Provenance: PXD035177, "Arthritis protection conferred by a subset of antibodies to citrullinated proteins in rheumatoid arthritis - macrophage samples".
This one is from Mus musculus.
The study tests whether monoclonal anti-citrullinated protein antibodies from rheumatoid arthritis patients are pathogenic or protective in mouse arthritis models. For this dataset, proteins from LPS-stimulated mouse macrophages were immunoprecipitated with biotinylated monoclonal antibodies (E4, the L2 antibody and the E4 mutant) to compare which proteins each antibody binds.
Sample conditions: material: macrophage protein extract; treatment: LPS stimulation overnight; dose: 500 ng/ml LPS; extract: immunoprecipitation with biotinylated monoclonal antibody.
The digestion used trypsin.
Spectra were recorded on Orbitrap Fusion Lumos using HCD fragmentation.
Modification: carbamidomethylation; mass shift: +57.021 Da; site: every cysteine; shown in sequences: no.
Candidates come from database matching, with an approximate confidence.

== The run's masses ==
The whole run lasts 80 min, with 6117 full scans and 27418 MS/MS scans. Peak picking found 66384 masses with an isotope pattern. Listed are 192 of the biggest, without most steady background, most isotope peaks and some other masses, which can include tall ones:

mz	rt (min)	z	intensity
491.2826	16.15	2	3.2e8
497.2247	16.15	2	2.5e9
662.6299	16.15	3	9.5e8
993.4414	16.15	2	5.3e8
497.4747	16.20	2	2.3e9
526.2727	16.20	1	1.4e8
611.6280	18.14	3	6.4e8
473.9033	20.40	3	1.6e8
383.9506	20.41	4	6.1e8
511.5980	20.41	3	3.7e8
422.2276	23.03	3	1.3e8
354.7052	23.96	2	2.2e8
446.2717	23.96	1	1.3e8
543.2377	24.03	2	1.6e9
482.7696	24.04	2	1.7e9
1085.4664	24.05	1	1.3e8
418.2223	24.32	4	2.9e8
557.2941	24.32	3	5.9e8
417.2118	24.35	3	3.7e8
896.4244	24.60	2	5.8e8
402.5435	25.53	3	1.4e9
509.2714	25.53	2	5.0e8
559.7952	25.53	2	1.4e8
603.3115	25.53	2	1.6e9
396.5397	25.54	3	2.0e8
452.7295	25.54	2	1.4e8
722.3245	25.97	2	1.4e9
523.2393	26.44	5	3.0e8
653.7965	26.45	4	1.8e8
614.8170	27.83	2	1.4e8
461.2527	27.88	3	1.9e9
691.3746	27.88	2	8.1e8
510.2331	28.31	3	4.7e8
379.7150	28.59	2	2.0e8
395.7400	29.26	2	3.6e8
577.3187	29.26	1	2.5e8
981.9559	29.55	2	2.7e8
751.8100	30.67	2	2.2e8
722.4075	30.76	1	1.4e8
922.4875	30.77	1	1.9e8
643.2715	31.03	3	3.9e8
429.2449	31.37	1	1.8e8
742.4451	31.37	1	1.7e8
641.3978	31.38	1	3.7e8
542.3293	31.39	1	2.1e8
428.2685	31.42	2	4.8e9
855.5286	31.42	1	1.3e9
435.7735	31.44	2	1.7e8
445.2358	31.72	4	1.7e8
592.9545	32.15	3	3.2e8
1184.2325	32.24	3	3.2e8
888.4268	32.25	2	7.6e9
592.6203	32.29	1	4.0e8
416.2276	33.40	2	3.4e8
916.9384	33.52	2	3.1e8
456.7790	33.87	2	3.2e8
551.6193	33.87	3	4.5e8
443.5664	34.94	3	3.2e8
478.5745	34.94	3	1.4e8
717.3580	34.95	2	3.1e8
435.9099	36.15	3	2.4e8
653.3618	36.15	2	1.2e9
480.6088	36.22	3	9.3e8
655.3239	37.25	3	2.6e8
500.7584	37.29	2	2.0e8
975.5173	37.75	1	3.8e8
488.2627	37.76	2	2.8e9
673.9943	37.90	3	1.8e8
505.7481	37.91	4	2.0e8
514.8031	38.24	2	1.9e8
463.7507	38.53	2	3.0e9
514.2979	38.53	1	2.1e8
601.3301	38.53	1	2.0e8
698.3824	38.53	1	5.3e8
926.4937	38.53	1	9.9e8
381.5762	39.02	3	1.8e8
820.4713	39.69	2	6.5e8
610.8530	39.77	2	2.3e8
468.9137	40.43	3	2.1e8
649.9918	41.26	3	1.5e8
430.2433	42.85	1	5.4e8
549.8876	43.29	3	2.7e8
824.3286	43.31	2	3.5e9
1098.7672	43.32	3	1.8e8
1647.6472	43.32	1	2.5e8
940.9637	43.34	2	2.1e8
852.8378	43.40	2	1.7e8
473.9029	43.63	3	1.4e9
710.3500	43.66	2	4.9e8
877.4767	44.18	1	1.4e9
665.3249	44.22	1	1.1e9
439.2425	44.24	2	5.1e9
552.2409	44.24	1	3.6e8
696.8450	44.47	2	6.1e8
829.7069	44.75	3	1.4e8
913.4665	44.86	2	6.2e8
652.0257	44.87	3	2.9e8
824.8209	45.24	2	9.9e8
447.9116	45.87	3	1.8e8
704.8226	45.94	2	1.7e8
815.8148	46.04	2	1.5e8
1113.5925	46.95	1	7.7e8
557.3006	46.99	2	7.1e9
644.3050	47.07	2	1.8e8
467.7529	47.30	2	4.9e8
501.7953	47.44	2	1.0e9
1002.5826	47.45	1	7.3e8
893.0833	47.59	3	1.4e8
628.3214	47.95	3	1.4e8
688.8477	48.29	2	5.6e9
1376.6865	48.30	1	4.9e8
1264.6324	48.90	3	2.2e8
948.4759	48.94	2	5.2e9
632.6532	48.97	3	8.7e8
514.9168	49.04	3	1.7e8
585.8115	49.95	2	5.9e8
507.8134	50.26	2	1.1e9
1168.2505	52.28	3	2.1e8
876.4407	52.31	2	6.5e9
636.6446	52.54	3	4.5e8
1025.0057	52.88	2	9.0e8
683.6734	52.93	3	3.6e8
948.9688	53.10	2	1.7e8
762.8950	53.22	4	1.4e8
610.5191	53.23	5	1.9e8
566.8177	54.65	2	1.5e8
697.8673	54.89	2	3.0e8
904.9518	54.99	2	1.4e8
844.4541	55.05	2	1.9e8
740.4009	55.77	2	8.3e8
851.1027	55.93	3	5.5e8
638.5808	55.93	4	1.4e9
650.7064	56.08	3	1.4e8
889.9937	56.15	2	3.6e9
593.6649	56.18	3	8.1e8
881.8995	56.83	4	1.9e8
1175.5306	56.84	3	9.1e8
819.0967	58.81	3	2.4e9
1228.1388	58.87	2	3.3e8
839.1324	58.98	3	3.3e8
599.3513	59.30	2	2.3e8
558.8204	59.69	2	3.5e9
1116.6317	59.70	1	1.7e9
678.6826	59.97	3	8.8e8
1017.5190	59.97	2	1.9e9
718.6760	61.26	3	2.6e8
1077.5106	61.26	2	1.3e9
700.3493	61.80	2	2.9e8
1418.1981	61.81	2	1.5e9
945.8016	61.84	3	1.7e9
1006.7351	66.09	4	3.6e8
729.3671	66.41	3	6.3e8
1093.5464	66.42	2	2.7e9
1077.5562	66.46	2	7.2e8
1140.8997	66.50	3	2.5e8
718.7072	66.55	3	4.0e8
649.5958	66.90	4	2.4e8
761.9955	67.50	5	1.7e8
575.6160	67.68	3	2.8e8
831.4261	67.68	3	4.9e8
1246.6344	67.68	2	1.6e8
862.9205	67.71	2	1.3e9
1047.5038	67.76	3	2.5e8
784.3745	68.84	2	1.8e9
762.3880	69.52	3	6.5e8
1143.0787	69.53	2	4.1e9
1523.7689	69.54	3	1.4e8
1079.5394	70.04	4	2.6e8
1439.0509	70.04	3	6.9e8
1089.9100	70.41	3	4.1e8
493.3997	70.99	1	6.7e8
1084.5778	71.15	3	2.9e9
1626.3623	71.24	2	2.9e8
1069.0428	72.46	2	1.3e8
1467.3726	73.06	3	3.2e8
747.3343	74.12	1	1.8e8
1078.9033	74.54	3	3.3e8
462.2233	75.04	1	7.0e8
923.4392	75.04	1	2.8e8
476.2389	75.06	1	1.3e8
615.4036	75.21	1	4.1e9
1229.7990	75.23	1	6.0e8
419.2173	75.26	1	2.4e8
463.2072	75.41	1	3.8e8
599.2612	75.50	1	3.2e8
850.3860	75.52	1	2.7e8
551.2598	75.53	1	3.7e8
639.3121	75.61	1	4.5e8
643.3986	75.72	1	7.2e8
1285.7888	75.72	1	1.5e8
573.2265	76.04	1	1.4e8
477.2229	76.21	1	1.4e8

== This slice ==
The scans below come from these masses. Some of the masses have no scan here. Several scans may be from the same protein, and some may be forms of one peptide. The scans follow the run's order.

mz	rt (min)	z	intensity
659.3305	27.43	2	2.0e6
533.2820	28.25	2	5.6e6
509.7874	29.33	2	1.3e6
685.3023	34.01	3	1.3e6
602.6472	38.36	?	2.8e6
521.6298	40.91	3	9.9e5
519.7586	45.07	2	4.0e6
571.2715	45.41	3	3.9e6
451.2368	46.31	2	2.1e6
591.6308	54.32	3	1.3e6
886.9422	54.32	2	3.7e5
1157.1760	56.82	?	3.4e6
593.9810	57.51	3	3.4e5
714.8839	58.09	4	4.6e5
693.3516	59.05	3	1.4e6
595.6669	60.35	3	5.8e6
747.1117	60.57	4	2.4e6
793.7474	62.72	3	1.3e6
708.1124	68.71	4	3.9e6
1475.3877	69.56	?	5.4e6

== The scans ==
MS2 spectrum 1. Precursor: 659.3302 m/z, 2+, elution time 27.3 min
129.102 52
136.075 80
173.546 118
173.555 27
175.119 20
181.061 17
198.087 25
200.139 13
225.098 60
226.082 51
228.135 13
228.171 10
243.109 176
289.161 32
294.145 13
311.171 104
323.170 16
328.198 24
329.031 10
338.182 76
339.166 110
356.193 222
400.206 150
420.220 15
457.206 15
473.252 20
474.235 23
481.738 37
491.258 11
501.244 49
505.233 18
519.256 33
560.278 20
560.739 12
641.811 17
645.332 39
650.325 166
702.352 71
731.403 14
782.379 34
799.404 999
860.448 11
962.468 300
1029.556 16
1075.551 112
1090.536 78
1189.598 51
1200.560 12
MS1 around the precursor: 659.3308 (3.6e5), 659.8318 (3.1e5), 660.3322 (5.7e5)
Interpreted peaks: 175.119: y1 +R; 420.220: y4 +ASS; 645.332: y6 +PQ; 323.170: y6²⁺; 702.352: y7 +G; 799.404: y8 +P; 400.206: y8²⁺; 962.468: y9 +Y; 481.738: y9²⁺; 1075.551: y10 +I; 1189.598: y11 +N; 243.109: b2 +QN; 356.193: b3 +I; 519.256: b4 +Y; 782.379: y8-NH3; 225.098: b2-H2O; 226.082: b2-NH3; 338.182: b3-H2O; 339.166: b3-NH3; 501.244: b4-H2O; 328.198: a3; 491.258: a4; 650.325: precursor-H2O²⁺; 200.139: int. NI-CO; 228.135: int. NI; 136.075: Y immonium
Putative IDs:
- QNIYPGPQASSR	very high, 99%
From: E3 ubiquitin-protein ligase RNF213 (Rnf213, E9Q555)

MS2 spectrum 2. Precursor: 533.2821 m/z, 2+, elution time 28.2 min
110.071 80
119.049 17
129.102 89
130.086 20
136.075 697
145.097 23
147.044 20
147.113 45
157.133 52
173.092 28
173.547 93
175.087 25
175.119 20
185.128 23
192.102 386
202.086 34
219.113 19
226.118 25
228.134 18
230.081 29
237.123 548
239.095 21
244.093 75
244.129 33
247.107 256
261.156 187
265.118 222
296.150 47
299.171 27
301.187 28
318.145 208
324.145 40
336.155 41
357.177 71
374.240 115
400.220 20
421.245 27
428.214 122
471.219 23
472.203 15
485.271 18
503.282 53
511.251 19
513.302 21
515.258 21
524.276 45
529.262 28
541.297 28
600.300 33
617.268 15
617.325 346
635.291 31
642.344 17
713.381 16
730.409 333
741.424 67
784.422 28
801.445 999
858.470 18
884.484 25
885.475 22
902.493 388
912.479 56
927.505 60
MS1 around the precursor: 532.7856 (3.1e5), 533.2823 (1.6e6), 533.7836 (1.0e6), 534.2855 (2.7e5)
Interpreted peaks: 147.113: y1 +K; 261.156: y2 +N; 374.240: y3 +I; 503.282: y4 +E; 617.325: y5 +N; 730.409: y6 +I; 801.445: y7 +A; 902.493: y8 +T; 265.118: b2 +YT; 336.155: b3 +A; 129.102: y1-H2O; 130.086: y1-NH3; 244.129: y2-NH3; 485.271: y4-H2O; 600.300: y5-NH3; 713.381: y6-NH3; 784.422: y7-NH3; 884.484: y8-H2O; 885.475: y8-NH3; 247.107: b2-H2O; 318.145: b3-H2O; 237.123: a2; 524.276: precursor-H2O²⁺; 145.097: int. TA-CO; 157.133: int. AI-CO; 173.092: int. TA; 185.128: int. AI; 228.134: int. IN; 244.093: int. NE; 299.171: int. AIN; 357.177: int. INE; 400.220: int. TAIN; 428.214: int. AINE; 471.219: int. NEIN; 136.075: Y immonium
Putative IDs:
- YTAINEINK	very high, 99%
From: E3 ubiquitin-protein ligase RNF213 (Rnf213, E9Q555)

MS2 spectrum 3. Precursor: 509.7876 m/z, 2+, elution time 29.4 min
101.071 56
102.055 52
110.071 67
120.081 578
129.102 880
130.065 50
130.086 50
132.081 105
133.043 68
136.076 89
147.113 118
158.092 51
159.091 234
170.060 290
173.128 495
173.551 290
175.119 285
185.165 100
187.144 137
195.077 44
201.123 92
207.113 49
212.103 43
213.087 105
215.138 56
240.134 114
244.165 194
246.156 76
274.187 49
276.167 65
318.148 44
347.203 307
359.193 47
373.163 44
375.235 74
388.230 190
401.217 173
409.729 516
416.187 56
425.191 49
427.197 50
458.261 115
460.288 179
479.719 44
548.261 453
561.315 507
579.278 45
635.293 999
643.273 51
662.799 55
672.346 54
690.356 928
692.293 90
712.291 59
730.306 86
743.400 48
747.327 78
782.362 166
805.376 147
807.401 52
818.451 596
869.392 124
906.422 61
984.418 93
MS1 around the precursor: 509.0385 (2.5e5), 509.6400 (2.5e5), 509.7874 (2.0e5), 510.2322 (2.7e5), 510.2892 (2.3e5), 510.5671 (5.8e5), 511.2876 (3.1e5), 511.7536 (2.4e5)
Interpreted peaks: 175.119: y1 +R; 276.167: y2 +T; 375.235: y3 +V; 561.315: y4 +W; 690.356: y5 +E; 818.451: y6 +K; 409.729: y6²⁺; 201.123: b2 +SL; 458.261: b4 +KE; 158.092: y1-NH3; 672.346: y5-H2O; 401.217: y6-NH3²⁺; 173.128: a2; 102.055: E immonium; 159.091: W immonium
Putative IDs:
- SLKEWVTR	very high, 99%
From: E3 ubiquitin-protein ligase RNF213 (Rnf213, E9Q555)
Likely co-fragmented peptide: WEKTDSFSCNVR [z=3] - 274.187: y2; 388.230: y3; 548.261: y4; 635.293: y5; 747.327: b6; 782.362: y6; 869.392: y7; 984.418: y8

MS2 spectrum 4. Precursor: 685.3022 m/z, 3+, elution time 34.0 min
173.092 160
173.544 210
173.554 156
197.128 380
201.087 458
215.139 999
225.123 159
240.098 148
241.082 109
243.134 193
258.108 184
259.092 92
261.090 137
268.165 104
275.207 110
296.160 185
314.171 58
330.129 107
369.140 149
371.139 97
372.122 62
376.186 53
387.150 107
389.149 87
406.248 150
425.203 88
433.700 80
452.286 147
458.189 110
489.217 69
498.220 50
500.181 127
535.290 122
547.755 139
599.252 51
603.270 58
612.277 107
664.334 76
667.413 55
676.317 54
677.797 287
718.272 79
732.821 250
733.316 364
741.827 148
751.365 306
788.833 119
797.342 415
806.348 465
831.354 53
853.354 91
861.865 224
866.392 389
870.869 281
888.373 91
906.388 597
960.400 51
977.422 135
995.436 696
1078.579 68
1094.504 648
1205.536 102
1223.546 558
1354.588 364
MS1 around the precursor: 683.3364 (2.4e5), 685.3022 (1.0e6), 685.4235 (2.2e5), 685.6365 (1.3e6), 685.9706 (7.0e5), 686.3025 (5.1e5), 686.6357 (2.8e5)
Interpreted peaks: 275.207: y2 +KK; 406.248: y3 +M; 535.290: y4 +E; 664.334: y5 +E; 751.365: y6 +S; 376.186: y6²⁺; 866.392: y7 +D; 433.700: y7²⁺; 995.436: y8 +E; 498.220: y8²⁺; 1094.504: y9 +V; 547.755: y9²⁺; 1223.546: y10 +E; 612.277: y10²⁺; 1354.588: y11 +M; 677.797: y11²⁺; 741.827: y12²⁺ +Q; 806.348: y13²⁺ +E; 870.869: y14²⁺ +E; 906.388: y15²⁺ +A; 243.134: b2 +EL; 314.171: b3 +A; 831.354: b7; 960.400: b8 +E; 977.422: y8-H2O; 489.217: y8-H2O²⁺; 1205.536: y10-H2O; 603.270: y10-H2O²⁺; 732.821: y12-H2O²⁺; 733.316: y12-NH3²⁺; 797.342: y13-H2O²⁺; 861.865: y14-H2O²⁺; 225.123: b2-H2O; 296.160: b3-H2O; 425.203: b4-H2O; 215.139: a2; 173.092: int. AE-CO; 201.087: int. AE; 240.098: int. EQ-H2O; 241.082: int. EE-H2O; 258.108: int. EQ; 259.092: int. EE; 261.090: int. ME; 330.129: int. AEE; 369.140: int. EEQ-H2O; 371.139: int. EQM-H2O; 387.150: int. EEQ; 389.149: int. EQM; 458.189: int. AEEQ
Putative IDs:
- ELAEEQMEVEDSEEMKK	very high, 99%
From: E3 ubiquitin-protein ligase RNF213 (Rnf213, E9Q555)

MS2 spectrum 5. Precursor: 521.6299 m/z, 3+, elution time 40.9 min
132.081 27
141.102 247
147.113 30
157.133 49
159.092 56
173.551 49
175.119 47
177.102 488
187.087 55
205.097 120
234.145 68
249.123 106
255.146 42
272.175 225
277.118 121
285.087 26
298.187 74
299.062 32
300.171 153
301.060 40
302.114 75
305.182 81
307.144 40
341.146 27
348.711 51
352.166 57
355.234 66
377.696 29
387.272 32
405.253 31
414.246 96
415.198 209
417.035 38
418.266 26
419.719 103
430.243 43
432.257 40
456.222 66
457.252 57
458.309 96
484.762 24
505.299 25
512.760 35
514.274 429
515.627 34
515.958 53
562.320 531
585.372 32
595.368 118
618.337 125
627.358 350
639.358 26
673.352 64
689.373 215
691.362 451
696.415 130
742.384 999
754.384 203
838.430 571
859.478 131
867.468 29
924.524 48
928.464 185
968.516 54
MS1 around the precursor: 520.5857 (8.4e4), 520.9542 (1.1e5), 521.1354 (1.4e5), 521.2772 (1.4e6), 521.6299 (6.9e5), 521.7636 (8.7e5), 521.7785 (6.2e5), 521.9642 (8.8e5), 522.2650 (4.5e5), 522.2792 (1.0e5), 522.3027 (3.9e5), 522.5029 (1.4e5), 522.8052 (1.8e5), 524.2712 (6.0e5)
Interpreted peaks: 175.119: y1 +R; 387.272: y3 +VL; 458.309: y4 +A; 595.368: y5 +H; 298.187: y5²⁺; 696.415: y6 +T; 348.711: y6²⁺; 405.253: y7²⁺ +I; 924.524: y8 +D; 414.246: b4; 639.358: b6 +PQ; 754.384: b7 +D; 377.696: b7²⁺; 867.468: b8 +I; 968.516: b9 +T; 484.762: b9²⁺; 515.627: precursor-H2O³⁺; 515.958: precursor-NH3³⁺
Putative IDs:
- RGLSPQDITHAVLR	high, 90%
From: E3 ubiquitin-protein ligase RNF213 (Rnf213, E9Q555)
Likely co-fragmented peptide: GFFEGSIASK [z=2] - 147.113: y1; 205.097: b2; 234.145: y2; 305.182: y3; 352.166: b3; 418.266: y4; 505.299: y5; 562.320: y6; 691.362: y7; 838.430: y8

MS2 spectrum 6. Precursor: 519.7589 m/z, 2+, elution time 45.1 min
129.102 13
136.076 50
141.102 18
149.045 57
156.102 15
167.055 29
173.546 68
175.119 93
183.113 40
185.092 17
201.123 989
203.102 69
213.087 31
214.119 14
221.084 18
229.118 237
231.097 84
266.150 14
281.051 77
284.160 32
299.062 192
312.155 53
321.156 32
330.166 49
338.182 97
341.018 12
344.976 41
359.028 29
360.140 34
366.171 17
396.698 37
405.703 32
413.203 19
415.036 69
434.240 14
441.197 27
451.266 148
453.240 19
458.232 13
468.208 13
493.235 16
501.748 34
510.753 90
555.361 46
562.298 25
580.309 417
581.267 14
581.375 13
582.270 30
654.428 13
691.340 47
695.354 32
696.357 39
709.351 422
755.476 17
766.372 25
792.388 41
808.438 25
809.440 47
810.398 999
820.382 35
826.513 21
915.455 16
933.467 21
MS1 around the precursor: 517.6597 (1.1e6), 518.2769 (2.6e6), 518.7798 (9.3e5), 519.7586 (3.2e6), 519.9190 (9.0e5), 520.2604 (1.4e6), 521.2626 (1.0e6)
Interpreted peaks: 175.119: y1 +R; 338.182: y2 +Y; 451.266: y3 +L; 580.309: y4 +E; 709.351: y5 +E; 810.398: y6 +T; 405.703: y6²⁺; 229.118: b2 +DL; 330.166: b3 +T; 321.156: y2-NH3; 434.240: y3-NH3; 562.298: y4-H2O; 691.340: y5-H2O; 792.388: y6-H2O; 396.698: y6-H2O²⁺; 453.240: y7-H2O²⁺; 312.155: b3-H2O; 441.197: b4-H2O; 201.123: a2; 510.753: precursor-H2O²⁺; 203.102: int. TE-CO; 213.087: int. TE-H2O; 231.097: int. TE; 360.140: int. TEE; 136.076: Y immonium
Putative IDs:
- DLTEELYR	very high, 99%
From: E3 ubiquitin-protein ligase RNF213 (Rnf213, E9Q555)

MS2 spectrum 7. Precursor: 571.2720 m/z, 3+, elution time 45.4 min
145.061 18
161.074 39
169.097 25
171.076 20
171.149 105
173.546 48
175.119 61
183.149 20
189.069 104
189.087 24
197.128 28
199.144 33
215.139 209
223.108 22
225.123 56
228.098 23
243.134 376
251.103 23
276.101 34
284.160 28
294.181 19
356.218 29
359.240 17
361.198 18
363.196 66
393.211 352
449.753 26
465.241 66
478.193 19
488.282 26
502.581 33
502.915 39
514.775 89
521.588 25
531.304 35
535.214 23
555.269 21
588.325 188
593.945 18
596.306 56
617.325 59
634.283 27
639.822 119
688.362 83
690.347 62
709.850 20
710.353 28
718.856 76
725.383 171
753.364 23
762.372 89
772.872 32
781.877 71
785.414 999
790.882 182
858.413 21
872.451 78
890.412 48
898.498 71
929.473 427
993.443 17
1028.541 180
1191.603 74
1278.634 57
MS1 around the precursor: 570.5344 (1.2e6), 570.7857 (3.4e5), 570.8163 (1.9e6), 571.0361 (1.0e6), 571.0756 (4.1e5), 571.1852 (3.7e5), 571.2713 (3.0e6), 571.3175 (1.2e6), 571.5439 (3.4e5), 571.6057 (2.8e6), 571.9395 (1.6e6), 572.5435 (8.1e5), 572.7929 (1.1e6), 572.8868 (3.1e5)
Interpreted peaks: 175.119: y1 +R; 361.198: y2 +W; 531.304: y4 +GL; 588.325: y5 +G; 725.383: y6 +H; 363.196: y6²⁺; 872.451: y7 +F; 929.473: y8 +G; 465.241: y8²⁺; 1028.541: y9 +V; 514.775: y9²⁺; 1191.603: y10 +Y; 596.306: y10²⁺; 1278.634: y11 +S; 639.822: y11²⁺; 690.347: y12²⁺ +T; 718.856: y13²⁺ +G; 762.372: y14²⁺ +S; 790.882: y15²⁺ +G; 189.069: b2 +MG; 276.101: b3 +S; 709.850: y13-H2O²⁺; 753.364: y14-H2O²⁺; 781.877: y15-H2O²⁺; 161.074: a2; 145.061: int. GS; 171.076: int. TS-H2O; 189.087: int. TS; 223.108: int. SY-CO; 251.103: int. SY; 710.353: y13-H2O²⁺ 13C
Putative IDs:
- MGSGTSYVGFHGGLWR	very high, 99%
From: E3 ubiquitin-protein ligase RNF213 (Rnf213, E9Q555)

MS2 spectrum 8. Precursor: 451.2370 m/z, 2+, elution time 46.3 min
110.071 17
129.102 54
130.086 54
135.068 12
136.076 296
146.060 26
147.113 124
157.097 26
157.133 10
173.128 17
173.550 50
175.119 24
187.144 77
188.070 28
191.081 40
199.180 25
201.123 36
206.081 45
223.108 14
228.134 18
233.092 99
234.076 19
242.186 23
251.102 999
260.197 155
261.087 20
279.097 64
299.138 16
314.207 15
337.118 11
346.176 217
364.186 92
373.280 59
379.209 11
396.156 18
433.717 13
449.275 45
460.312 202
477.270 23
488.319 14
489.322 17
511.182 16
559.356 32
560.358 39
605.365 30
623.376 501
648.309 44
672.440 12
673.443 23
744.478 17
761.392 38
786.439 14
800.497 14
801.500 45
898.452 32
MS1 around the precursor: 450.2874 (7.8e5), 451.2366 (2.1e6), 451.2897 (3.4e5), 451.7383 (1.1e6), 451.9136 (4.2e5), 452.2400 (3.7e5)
Interpreted peaks: 147.113: y1 +K; 260.197: y2 +I; 373.280: y3 +L; 460.312: y4 +S; 623.376: y5 +Y; 786.439: y6 +Y; 279.097: b2 +DY; 129.102: y1-H2O; 130.086: y1-NH3; 242.186: y2-H2O; 605.365: y5-H2O; 261.087: b2-H2O; 511.182: b4-H2O; 251.102: a2; 173.128: int. SL-CO; 201.123: int. SL; 314.207: int. SLI; 346.176: int. YSL-H2O; 364.186: int. YSL; 477.270: int. YSLI; 136.076: Y immonium
Putative IDs:
- DYYSLIK	very high, 99%
From: E3 ubiquitin-protein ligase RNF213 (Rnf213, E9Q555)

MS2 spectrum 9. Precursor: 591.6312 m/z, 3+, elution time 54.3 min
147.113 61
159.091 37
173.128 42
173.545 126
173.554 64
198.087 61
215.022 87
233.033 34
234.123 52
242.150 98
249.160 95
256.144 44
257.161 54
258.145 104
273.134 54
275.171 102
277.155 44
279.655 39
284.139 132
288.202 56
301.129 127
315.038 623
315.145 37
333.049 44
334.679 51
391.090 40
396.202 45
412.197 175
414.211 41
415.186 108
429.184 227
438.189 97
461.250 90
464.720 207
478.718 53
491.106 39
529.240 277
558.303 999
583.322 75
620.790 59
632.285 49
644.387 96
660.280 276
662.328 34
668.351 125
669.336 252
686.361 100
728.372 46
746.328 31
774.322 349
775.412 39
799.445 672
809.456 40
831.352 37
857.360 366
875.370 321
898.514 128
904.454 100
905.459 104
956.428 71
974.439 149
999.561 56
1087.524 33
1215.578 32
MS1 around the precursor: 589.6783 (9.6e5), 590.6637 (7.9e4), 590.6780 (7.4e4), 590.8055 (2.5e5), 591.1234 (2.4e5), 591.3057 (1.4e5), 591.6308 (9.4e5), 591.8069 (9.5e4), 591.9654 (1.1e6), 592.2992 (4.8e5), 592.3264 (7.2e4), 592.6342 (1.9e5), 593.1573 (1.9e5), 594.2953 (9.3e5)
Interpreted peaks: 147.113: y1 +K; 275.171: y2 +Q; 461.250: y3 +W; 558.303: y4 +P; 279.655: y4²⁺; 686.361: y5 +Q; 799.445: y6 +L; 898.514: y7 +V; 999.561: y8 +T; 301.129: b2 +HY; 414.211: b3 +L; 529.240: b4 +D; 660.280: b5 +M; 774.322: b6 +N; 875.370: b7 +T; 438.189: b7²⁺; 974.439: b8 +V; 1087.524: b9 +L; 1215.578: b10 +Q; 257.161: y2-H2O; 258.145: y2-NH3; 669.336: y5-NH3; 728.372: y12-NH3²⁺; 396.202: b3-H2O; 857.360: b7-H2O; 429.184: b7-H2O²⁺; 956.428: b8-H2O; 478.718: b8-H2O²⁺; 273.134: a2; 632.285: a5; 746.328: a6; 242.150: int. LQ; 249.160: int. YL-CO; 256.144: int. PW-CO; 277.155: int. YL; 284.139: int. PW; 315.145: int. WQ; 412.197: int. QPW; 159.091: W immonium
Putative IDs:
- HYLDMNTVLQPWQK	very high, 99%
From: E3 ubiquitin-protein ligase RNF213 (Rnf213, E9Q555)

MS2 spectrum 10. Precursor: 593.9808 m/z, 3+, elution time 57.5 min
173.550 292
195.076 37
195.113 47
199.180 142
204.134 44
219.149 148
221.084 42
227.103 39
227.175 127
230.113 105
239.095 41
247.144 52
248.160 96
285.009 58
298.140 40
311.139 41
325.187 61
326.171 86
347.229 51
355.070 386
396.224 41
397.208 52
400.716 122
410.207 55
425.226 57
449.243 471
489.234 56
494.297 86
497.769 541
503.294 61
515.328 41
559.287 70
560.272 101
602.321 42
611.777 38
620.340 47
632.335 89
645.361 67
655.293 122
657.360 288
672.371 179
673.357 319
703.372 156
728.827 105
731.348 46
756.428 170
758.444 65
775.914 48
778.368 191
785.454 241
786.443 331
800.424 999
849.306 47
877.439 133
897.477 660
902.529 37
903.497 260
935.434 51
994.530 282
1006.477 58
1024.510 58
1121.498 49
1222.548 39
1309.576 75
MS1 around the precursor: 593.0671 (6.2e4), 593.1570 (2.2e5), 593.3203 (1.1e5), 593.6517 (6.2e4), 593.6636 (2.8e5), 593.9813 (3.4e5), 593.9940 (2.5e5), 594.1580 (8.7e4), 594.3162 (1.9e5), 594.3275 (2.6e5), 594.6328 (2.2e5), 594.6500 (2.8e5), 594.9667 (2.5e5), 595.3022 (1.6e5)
Interpreted peaks: 248.160: y2 +TK; 347.229: y3 +V; 494.297: y4 +F; 657.360: y5 +Y; 756.428: y6 +V; 903.497: y7 +F; 775.914: y13²⁺; 230.113: b2 +TQ; 778.368: b7; 877.439: b8 +V; 1024.510: b9 +F
Putative IDs:
- TQGTKDFVFVYFVTK	very high, 99%
From: E3 ubiquitin-protein ligase RNF213 (Rnf213, E9Q555)
Likely co-fragmented peptide: LLVFSTDAGFHFAGDGK [z=3] - 204.134: y2; 227.175: b2; 731.348: y7; 935.434: y9; 1006.477: y10; 1121.498: y11; 1222.548: y12; 1309.576: y13

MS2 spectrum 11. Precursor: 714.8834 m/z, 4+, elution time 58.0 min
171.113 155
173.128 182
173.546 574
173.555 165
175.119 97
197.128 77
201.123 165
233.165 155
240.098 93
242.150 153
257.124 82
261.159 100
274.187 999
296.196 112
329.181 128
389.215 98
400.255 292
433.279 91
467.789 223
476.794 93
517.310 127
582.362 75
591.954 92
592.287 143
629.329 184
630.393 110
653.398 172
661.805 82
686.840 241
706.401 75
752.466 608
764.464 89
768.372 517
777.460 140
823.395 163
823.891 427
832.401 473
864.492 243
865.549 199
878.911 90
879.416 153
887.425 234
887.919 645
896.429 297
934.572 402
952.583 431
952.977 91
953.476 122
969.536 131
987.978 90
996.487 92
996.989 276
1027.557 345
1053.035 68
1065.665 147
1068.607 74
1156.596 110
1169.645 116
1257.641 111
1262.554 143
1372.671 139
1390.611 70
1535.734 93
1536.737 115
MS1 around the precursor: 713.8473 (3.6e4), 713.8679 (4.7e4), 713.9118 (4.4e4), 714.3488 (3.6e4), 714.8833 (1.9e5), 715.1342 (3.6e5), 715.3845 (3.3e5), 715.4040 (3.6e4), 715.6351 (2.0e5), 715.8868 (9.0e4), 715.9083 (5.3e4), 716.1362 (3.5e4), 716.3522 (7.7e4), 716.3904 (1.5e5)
Interpreted peaks: 175.119: y1 +R; 274.187: y2 +V; 389.215: y3 +D; 517.310: y4 +K; 630.393: y5 +L; 777.460: y6 +F; 864.492: y7 +S; 1027.557: y8 +Y; 1156.596: y9 +E; 1257.641: y10 +T; 629.329: y10²⁺; 1372.671: y11 +D; 686.840: y11²⁺; 1535.734: y12 +Y; 768.372: y12²⁺; 832.401: y13²⁺ +Q; 896.429: y14²⁺ +Q; 952.977: y15²⁺ +L; 996.487: y16²⁺ +S; 1053.035: y17²⁺ +L; 171.113: b2 +GL; 242.150: b3 +A; 329.181: b4 +S; 653.398: b7 +KPV; 752.466: b8 +V; 865.549: b9 +L; 433.279: b9²⁺; 952.583: b10 +S; 476.794: b10²⁺; 1065.665: b11 +L; 823.395: y13-H2O²⁺; 823.891: y13-NH3²⁺; 887.425: y14-H2O²⁺; 887.919: y14-NH3²⁺; 987.978: y16-NH3²⁺; 934.572: b10-H2O; 467.789: b10-H2O²⁺; 173.128: int. LS-CO; 197.128: int. PV; 201.123: int. LS; 233.165: int. FL-CO; 257.124: int. QQ; 261.159: int. FL; 296.196: int. PVV; 400.255: int. LASK; 953.476: y15²⁺ 13C; 1536.737: y12 13C
Putative IDs:
- GLASKPVVLSLQQYDTEYSFLKDVR	very high, 99%
From: E3 ubiquitin-protein ligase RNF213 (Rnf213, E9Q555)

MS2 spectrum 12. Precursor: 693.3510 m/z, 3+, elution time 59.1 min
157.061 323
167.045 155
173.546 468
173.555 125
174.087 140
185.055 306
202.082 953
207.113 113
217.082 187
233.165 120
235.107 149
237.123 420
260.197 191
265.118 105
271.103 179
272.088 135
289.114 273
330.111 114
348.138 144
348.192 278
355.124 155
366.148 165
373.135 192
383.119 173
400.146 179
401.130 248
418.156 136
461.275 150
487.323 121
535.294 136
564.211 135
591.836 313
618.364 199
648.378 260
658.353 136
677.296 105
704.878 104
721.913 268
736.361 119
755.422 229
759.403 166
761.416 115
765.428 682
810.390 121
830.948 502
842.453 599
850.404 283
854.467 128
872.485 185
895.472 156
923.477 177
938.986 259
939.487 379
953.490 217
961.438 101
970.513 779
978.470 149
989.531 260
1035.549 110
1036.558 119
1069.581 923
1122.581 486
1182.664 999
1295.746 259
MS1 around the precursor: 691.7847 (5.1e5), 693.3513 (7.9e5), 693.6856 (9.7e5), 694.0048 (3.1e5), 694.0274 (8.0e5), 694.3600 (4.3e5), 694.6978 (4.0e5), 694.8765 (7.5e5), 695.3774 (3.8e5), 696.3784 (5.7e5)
Interpreted peaks: 260.197: y2 +LK; 487.323: y4 +NL; 618.364: y5 +M; 755.422: y6 +H; 842.453: y7 +S; 970.513: y8 +Q; 1069.581: y9 +V; 535.294: y9²⁺; 1182.664: y10 +L; 591.836: y10²⁺; 1295.746: y11 +I; 648.378: y11²⁺; 721.913: y12²⁺ +F; 765.428: y13²⁺ +S; 830.948: y14²⁺ +M; 895.472: y15²⁺ +E; 938.986: y16²⁺ +S; 202.082: b2 +SN; 289.114: b3 +S; 418.156: b4 +E; 953.490: y8-NH3; 185.055: b2-NH3; 271.103: b3-H2O; 272.088: b3-NH3; 400.146: b4-H2O; 401.130: b4-NH3; 174.087: a2; 207.113: int. SF-CO; 217.082: int. SE; 235.107: int. SF; 348.138: int. MSF-H2O; 348.192: int. SFI; 366.148: int. MSF; 461.275: int. SFIL; 939.487: y16²⁺ 13C
Putative IDs:
- SNSEMSFILVQSHMNLLK	very high, 99%
From: E3 ubiquitin-protein ligase RNF213 (Rnf213, E9Q555)

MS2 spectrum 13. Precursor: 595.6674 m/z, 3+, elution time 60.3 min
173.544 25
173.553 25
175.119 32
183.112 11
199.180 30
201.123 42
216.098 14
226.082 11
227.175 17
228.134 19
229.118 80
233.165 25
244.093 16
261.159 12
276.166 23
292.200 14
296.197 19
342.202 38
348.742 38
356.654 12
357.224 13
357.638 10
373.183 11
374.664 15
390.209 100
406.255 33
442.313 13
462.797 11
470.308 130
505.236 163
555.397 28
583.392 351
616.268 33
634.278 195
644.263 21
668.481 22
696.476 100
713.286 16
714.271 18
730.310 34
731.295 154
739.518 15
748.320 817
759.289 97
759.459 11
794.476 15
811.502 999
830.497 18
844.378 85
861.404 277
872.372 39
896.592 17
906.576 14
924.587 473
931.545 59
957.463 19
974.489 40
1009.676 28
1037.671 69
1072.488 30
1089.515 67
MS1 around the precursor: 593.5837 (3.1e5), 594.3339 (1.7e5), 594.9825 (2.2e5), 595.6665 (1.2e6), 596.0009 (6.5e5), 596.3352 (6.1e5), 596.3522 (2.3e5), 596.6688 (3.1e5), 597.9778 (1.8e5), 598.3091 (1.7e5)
Interpreted peaks: 175.119: y1 +R; 276.166: y2 +T; 390.209: y3 +N; 505.236: y4 +D; 634.278: y5 +E; 748.320: y6 +N; 374.664: y6²⁺; 861.404: y7 +L; 974.489: y8 +L; 1089.515: y9 +D; 357.224: b3 +RVT; 470.308: b4 +I; 583.392: b5 +L; 292.200: b5²⁺; 696.476: b6 +L; 348.742: b6²⁺; 811.502: b7 +D; 406.255: b7²⁺; 924.587: b8 +L; 462.797: b8²⁺; 1037.671: b9 +L; 373.183: y3-NH3; 616.268: y5-H2O; 730.310: y6-H2O; 731.295: y6-NH3; 844.378: y7-NH3; 957.463: y8-NH3; 1072.488: y9-NH3; 794.476: b7-NH3; 906.576: b8-H2O; 442.313: a4; 555.397: a5; 668.481: a6; 896.592: a8; 1009.676: a9; 183.112: int. VT-H2O; 199.180: int. IL-CO; 201.123: int. VT; 216.098: int. NT; 226.082: int. NE-H2O; 227.175: int. IL; 228.134: int. LN; 229.118: int. LD; 244.093: int. NE; 342.202: int. LLD
Putative IDs:
- RVTILLDLLNEDNTR	very high, 99%
From: E3 ubiquitin-protein ligase RNF213 (Rnf213, E9Q555)

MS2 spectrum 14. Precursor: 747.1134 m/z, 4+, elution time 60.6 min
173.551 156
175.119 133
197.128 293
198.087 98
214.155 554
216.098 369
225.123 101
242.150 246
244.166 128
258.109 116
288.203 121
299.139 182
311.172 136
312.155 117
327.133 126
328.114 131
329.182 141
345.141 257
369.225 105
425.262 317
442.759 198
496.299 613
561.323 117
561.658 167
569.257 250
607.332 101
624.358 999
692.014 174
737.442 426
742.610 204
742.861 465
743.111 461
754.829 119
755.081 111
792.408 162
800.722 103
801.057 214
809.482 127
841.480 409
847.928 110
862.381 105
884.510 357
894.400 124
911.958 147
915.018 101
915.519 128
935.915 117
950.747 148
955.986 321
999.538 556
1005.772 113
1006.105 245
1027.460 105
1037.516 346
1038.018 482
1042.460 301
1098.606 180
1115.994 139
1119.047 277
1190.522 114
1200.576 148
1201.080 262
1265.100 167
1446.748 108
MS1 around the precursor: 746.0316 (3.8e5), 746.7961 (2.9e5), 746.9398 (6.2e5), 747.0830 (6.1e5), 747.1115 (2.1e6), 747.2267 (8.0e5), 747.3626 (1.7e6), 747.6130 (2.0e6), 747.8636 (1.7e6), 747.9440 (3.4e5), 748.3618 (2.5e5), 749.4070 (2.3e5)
Interpreted peaks: 175.119: y1 +R; 288.203: y2 +L; 425.262: y3 +H; 496.299: y4 +A; 624.358: y5 +Q; 737.442: y6 +L; 369.225: y6²⁺; 884.510: y7 +F; 442.759: y7²⁺; 999.538: y8 +D; 1098.606: y9 +V; 1446.748: y12 +NSF; 792.408: y13²⁺ +H; 955.986: y16²⁺ +AQQ; 1037.516: y17²⁺ +Y; 692.014: y17³⁺; 1119.047: y18²⁺ +Y; 1200.576: y19²⁺ +Y; 800.722: y19³⁺; 1265.100: y20²⁺ +E; 242.150: b2 +QL; 329.182: b3 +S; 607.332: y5-NH3; 847.928: y14-NH3²⁺; 911.958: y15-NH3²⁺; 225.123: b2-NH3; 311.172: b3-H2O; 312.155: b3-NH3; 569.257: b5-NH3; 894.400: b7-H2O; 1042.460: b17-H2O²⁺; 1115.994: b18-H2O²⁺; 214.155: a2; 742.610: precursor-H2O⁴⁺; 742.861: precursor-NH3⁴⁺; 198.087: int. SQ-H2O; 216.098: int. SQ; 258.109: int. QE; 299.139: int. YY-CO; 327.133: int. YY; 345.141: int. SQE; 743.111: precursor-NH3⁴⁺ 13C; 801.057: y19³⁺ 13C; 1038.018: y17²⁺ 13C; 1201.080: y19²⁺ 13C
Putative IDs:
- QLSQEYYYAQQHNSFVDFLQAHLR	very high, 99%
From: E3 ubiquitin-protein ligase RNF213 (Rnf213, E9Q555)

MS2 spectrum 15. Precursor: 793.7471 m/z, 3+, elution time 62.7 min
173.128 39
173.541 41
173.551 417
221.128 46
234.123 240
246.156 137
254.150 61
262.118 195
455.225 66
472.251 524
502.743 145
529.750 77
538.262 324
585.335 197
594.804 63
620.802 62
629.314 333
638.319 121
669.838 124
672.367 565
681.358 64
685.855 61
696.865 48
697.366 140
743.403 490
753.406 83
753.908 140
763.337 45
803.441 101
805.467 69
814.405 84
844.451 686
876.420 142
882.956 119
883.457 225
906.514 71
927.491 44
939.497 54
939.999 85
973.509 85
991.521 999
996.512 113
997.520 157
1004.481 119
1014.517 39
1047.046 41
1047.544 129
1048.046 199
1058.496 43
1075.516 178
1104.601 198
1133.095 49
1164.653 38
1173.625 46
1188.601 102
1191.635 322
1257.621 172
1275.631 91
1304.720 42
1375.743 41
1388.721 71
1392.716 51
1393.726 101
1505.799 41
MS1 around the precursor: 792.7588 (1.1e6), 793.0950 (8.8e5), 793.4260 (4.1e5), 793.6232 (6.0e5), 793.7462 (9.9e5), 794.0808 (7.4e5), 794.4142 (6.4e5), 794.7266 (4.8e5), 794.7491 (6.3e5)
Interpreted peaks: 246.156: y2 +AR; 472.251: y4 +PE; 585.335: y5 +L; 672.367: y6 +S; 743.403: y7 +A; 844.451: y8 +T; 991.521: y9 +F; 1104.601: y10 +I; 1191.635: y11 +S; 1304.720: y12 +L; 1133.095: y21²⁺; 262.118: b2 +NF; 763.337: b7; 876.420: b8 +I; 1004.481: b9 +Q; 502.743: b9²⁺; 1075.516: b10 +A; 538.262: b10²⁺; 1188.601: b11 +L; 594.804: b11²⁺; 1275.631: b12 +S; 638.319: b12²⁺; 1388.721: b13 +I; 455.225: y4-NH3; 973.509: y9-H2O; 1173.625: y11-H2O; 1058.496: b10-NH3; 529.750: b10-NH3²⁺; 1257.621: b12-H2O; 629.314: b12-H2O²⁺; 685.855: b13-H2O²⁺; 234.123: a2
Putative IDs:
- NFSGKDNIQALSIFTASLPEAR	very high, 99%
From: E3 ubiquitin-protein ligase RNF213 (Rnf213, E9Q555)
Likely co-fragmented peptide: LGITNLCVIGGDGSLTGANLFRK [z=3] - 805.467: y7; 906.514: y8; 1392.716: y14; 1505.799: y15

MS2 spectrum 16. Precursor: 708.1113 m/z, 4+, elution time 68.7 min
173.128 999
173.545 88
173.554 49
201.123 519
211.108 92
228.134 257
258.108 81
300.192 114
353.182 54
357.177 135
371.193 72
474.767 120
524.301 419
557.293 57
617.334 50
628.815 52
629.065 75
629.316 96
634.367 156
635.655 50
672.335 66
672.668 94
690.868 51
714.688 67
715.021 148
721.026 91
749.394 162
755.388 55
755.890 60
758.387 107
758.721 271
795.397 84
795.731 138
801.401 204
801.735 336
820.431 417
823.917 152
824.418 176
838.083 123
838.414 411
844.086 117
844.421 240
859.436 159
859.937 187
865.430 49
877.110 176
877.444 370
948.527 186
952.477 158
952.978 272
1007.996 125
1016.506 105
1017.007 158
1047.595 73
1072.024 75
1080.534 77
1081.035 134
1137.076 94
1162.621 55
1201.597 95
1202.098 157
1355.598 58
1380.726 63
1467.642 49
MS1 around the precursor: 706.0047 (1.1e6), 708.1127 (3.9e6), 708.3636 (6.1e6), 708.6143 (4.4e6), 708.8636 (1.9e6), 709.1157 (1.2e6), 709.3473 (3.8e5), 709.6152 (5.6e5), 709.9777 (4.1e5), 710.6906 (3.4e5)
Interpreted peaks: 634.367: y5; 749.394: y6 +D; 820.431: y7 +A; 948.527: y8 +K; 474.767: y8²⁺; 1047.595: y9 +V; 524.301: y9²⁺; 1162.621: y10 +D; 617.334: y11²⁺ +A; 1380.726: y12 +F; 690.868: y12²⁺; 755.388: y13²⁺ +E; 823.917: y14²⁺ +H; 859.436: y15²⁺ +A; 952.477: y16²⁺ +W; 1016.506: y17²⁺ +Q; 1080.534: y18²⁺ +Q; 1137.076: y19²⁺ +L; 758.387: y19³⁺; 1201.597: y20²⁺ +E; 801.401: y20³⁺; 844.086: y21³⁺ +Q; 877.110: y22³⁺ +V; 201.123: b2 +SI; 300.192: b3 +V; 557.293: b5 +QE; 1007.996: y17-NH3²⁺; 1072.024: y18-NH3²⁺; 173.128: a2; 228.134: int. VQ; 258.108: int. QE; 353.182: int. QEL-H2O; 357.177: int. VQE; 371.193: int. QEL; 755.890: y13²⁺ 13C; 758.721: y19³⁺ 13C; 801.735: y20³⁺ 13C; 824.418: y14²⁺ 13C; 844.421: y21³⁺ 13C; 859.937: y15²⁺ 13C; 877.444: y22³⁺ 13C; 952.978: y16²⁺ 13C; 1017.007: y17²⁺ 13C; 1081.035: y18²⁺ 13C; 1202.098: y20²⁺ 13C
Putative IDs:
- SIVQELQQWAHEFADVKADQFIAR	very high, 99%
From: E3 ubiquitin-protein ligase RNF213 (Rnf213, E9Q555)

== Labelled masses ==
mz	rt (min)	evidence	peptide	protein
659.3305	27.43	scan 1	QNIYPGPQASSR	Rnf213
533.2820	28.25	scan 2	YTAINEINK	Rnf213
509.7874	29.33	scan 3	SLKEWVTR	Rnf213
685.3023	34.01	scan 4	ELAEEQMEVEDSEEMKK	Rnf213
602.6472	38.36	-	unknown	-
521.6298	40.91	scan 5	RGLSPQDITHAVLR	Rnf213
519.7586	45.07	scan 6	DLTEELYR	Rnf213
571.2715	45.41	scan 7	MGSGTSYVGFHGGLWR	Rnf213
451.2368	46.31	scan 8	DYYSLIK	Rnf213
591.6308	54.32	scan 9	HYLDMNTVLQPWQK	Rnf213
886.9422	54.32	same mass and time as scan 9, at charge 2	HYLDMNTVLQPWQK	Rnf213
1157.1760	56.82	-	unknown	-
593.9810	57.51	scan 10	TQGTKDFVFVYFVTK	Rnf213
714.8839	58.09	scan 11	GLASKPVVLSLQQYDTEYSFLKDVR	Rnf213
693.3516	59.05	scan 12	SNSEMSFILVQSHMNLLK	Rnf213
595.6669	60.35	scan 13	RVTILLDLLNEDNTR	Rnf213
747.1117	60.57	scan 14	QLSQEYYYAQQHNSFVDFLQAHLR	Rnf213
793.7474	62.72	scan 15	NFSGKDNIQALSIFTASLPEAR	Rnf213
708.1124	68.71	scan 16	SIVQELQQWAHEFADVKADQFIAR	Rnf213
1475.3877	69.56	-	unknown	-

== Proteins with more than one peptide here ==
- Scans 1, 2, 3, 4, 5, 6, 7, 8, 9, 10, 11, 12, 13, 14, 15 and 16: 16 peptides of E3 ubiquitin-protein ligase RNF213 (Rnf213, E9Q555). These scans cover residues 2916-2922, 2933-2968, 2981-2992, 3131-3168, 3200-3207, 3241-3264, 3298-3322, 3355-3378, 3382-3397, 3446-3462, 3505-3519, 3545-3552 and 3632-3649 of its 5148 residues.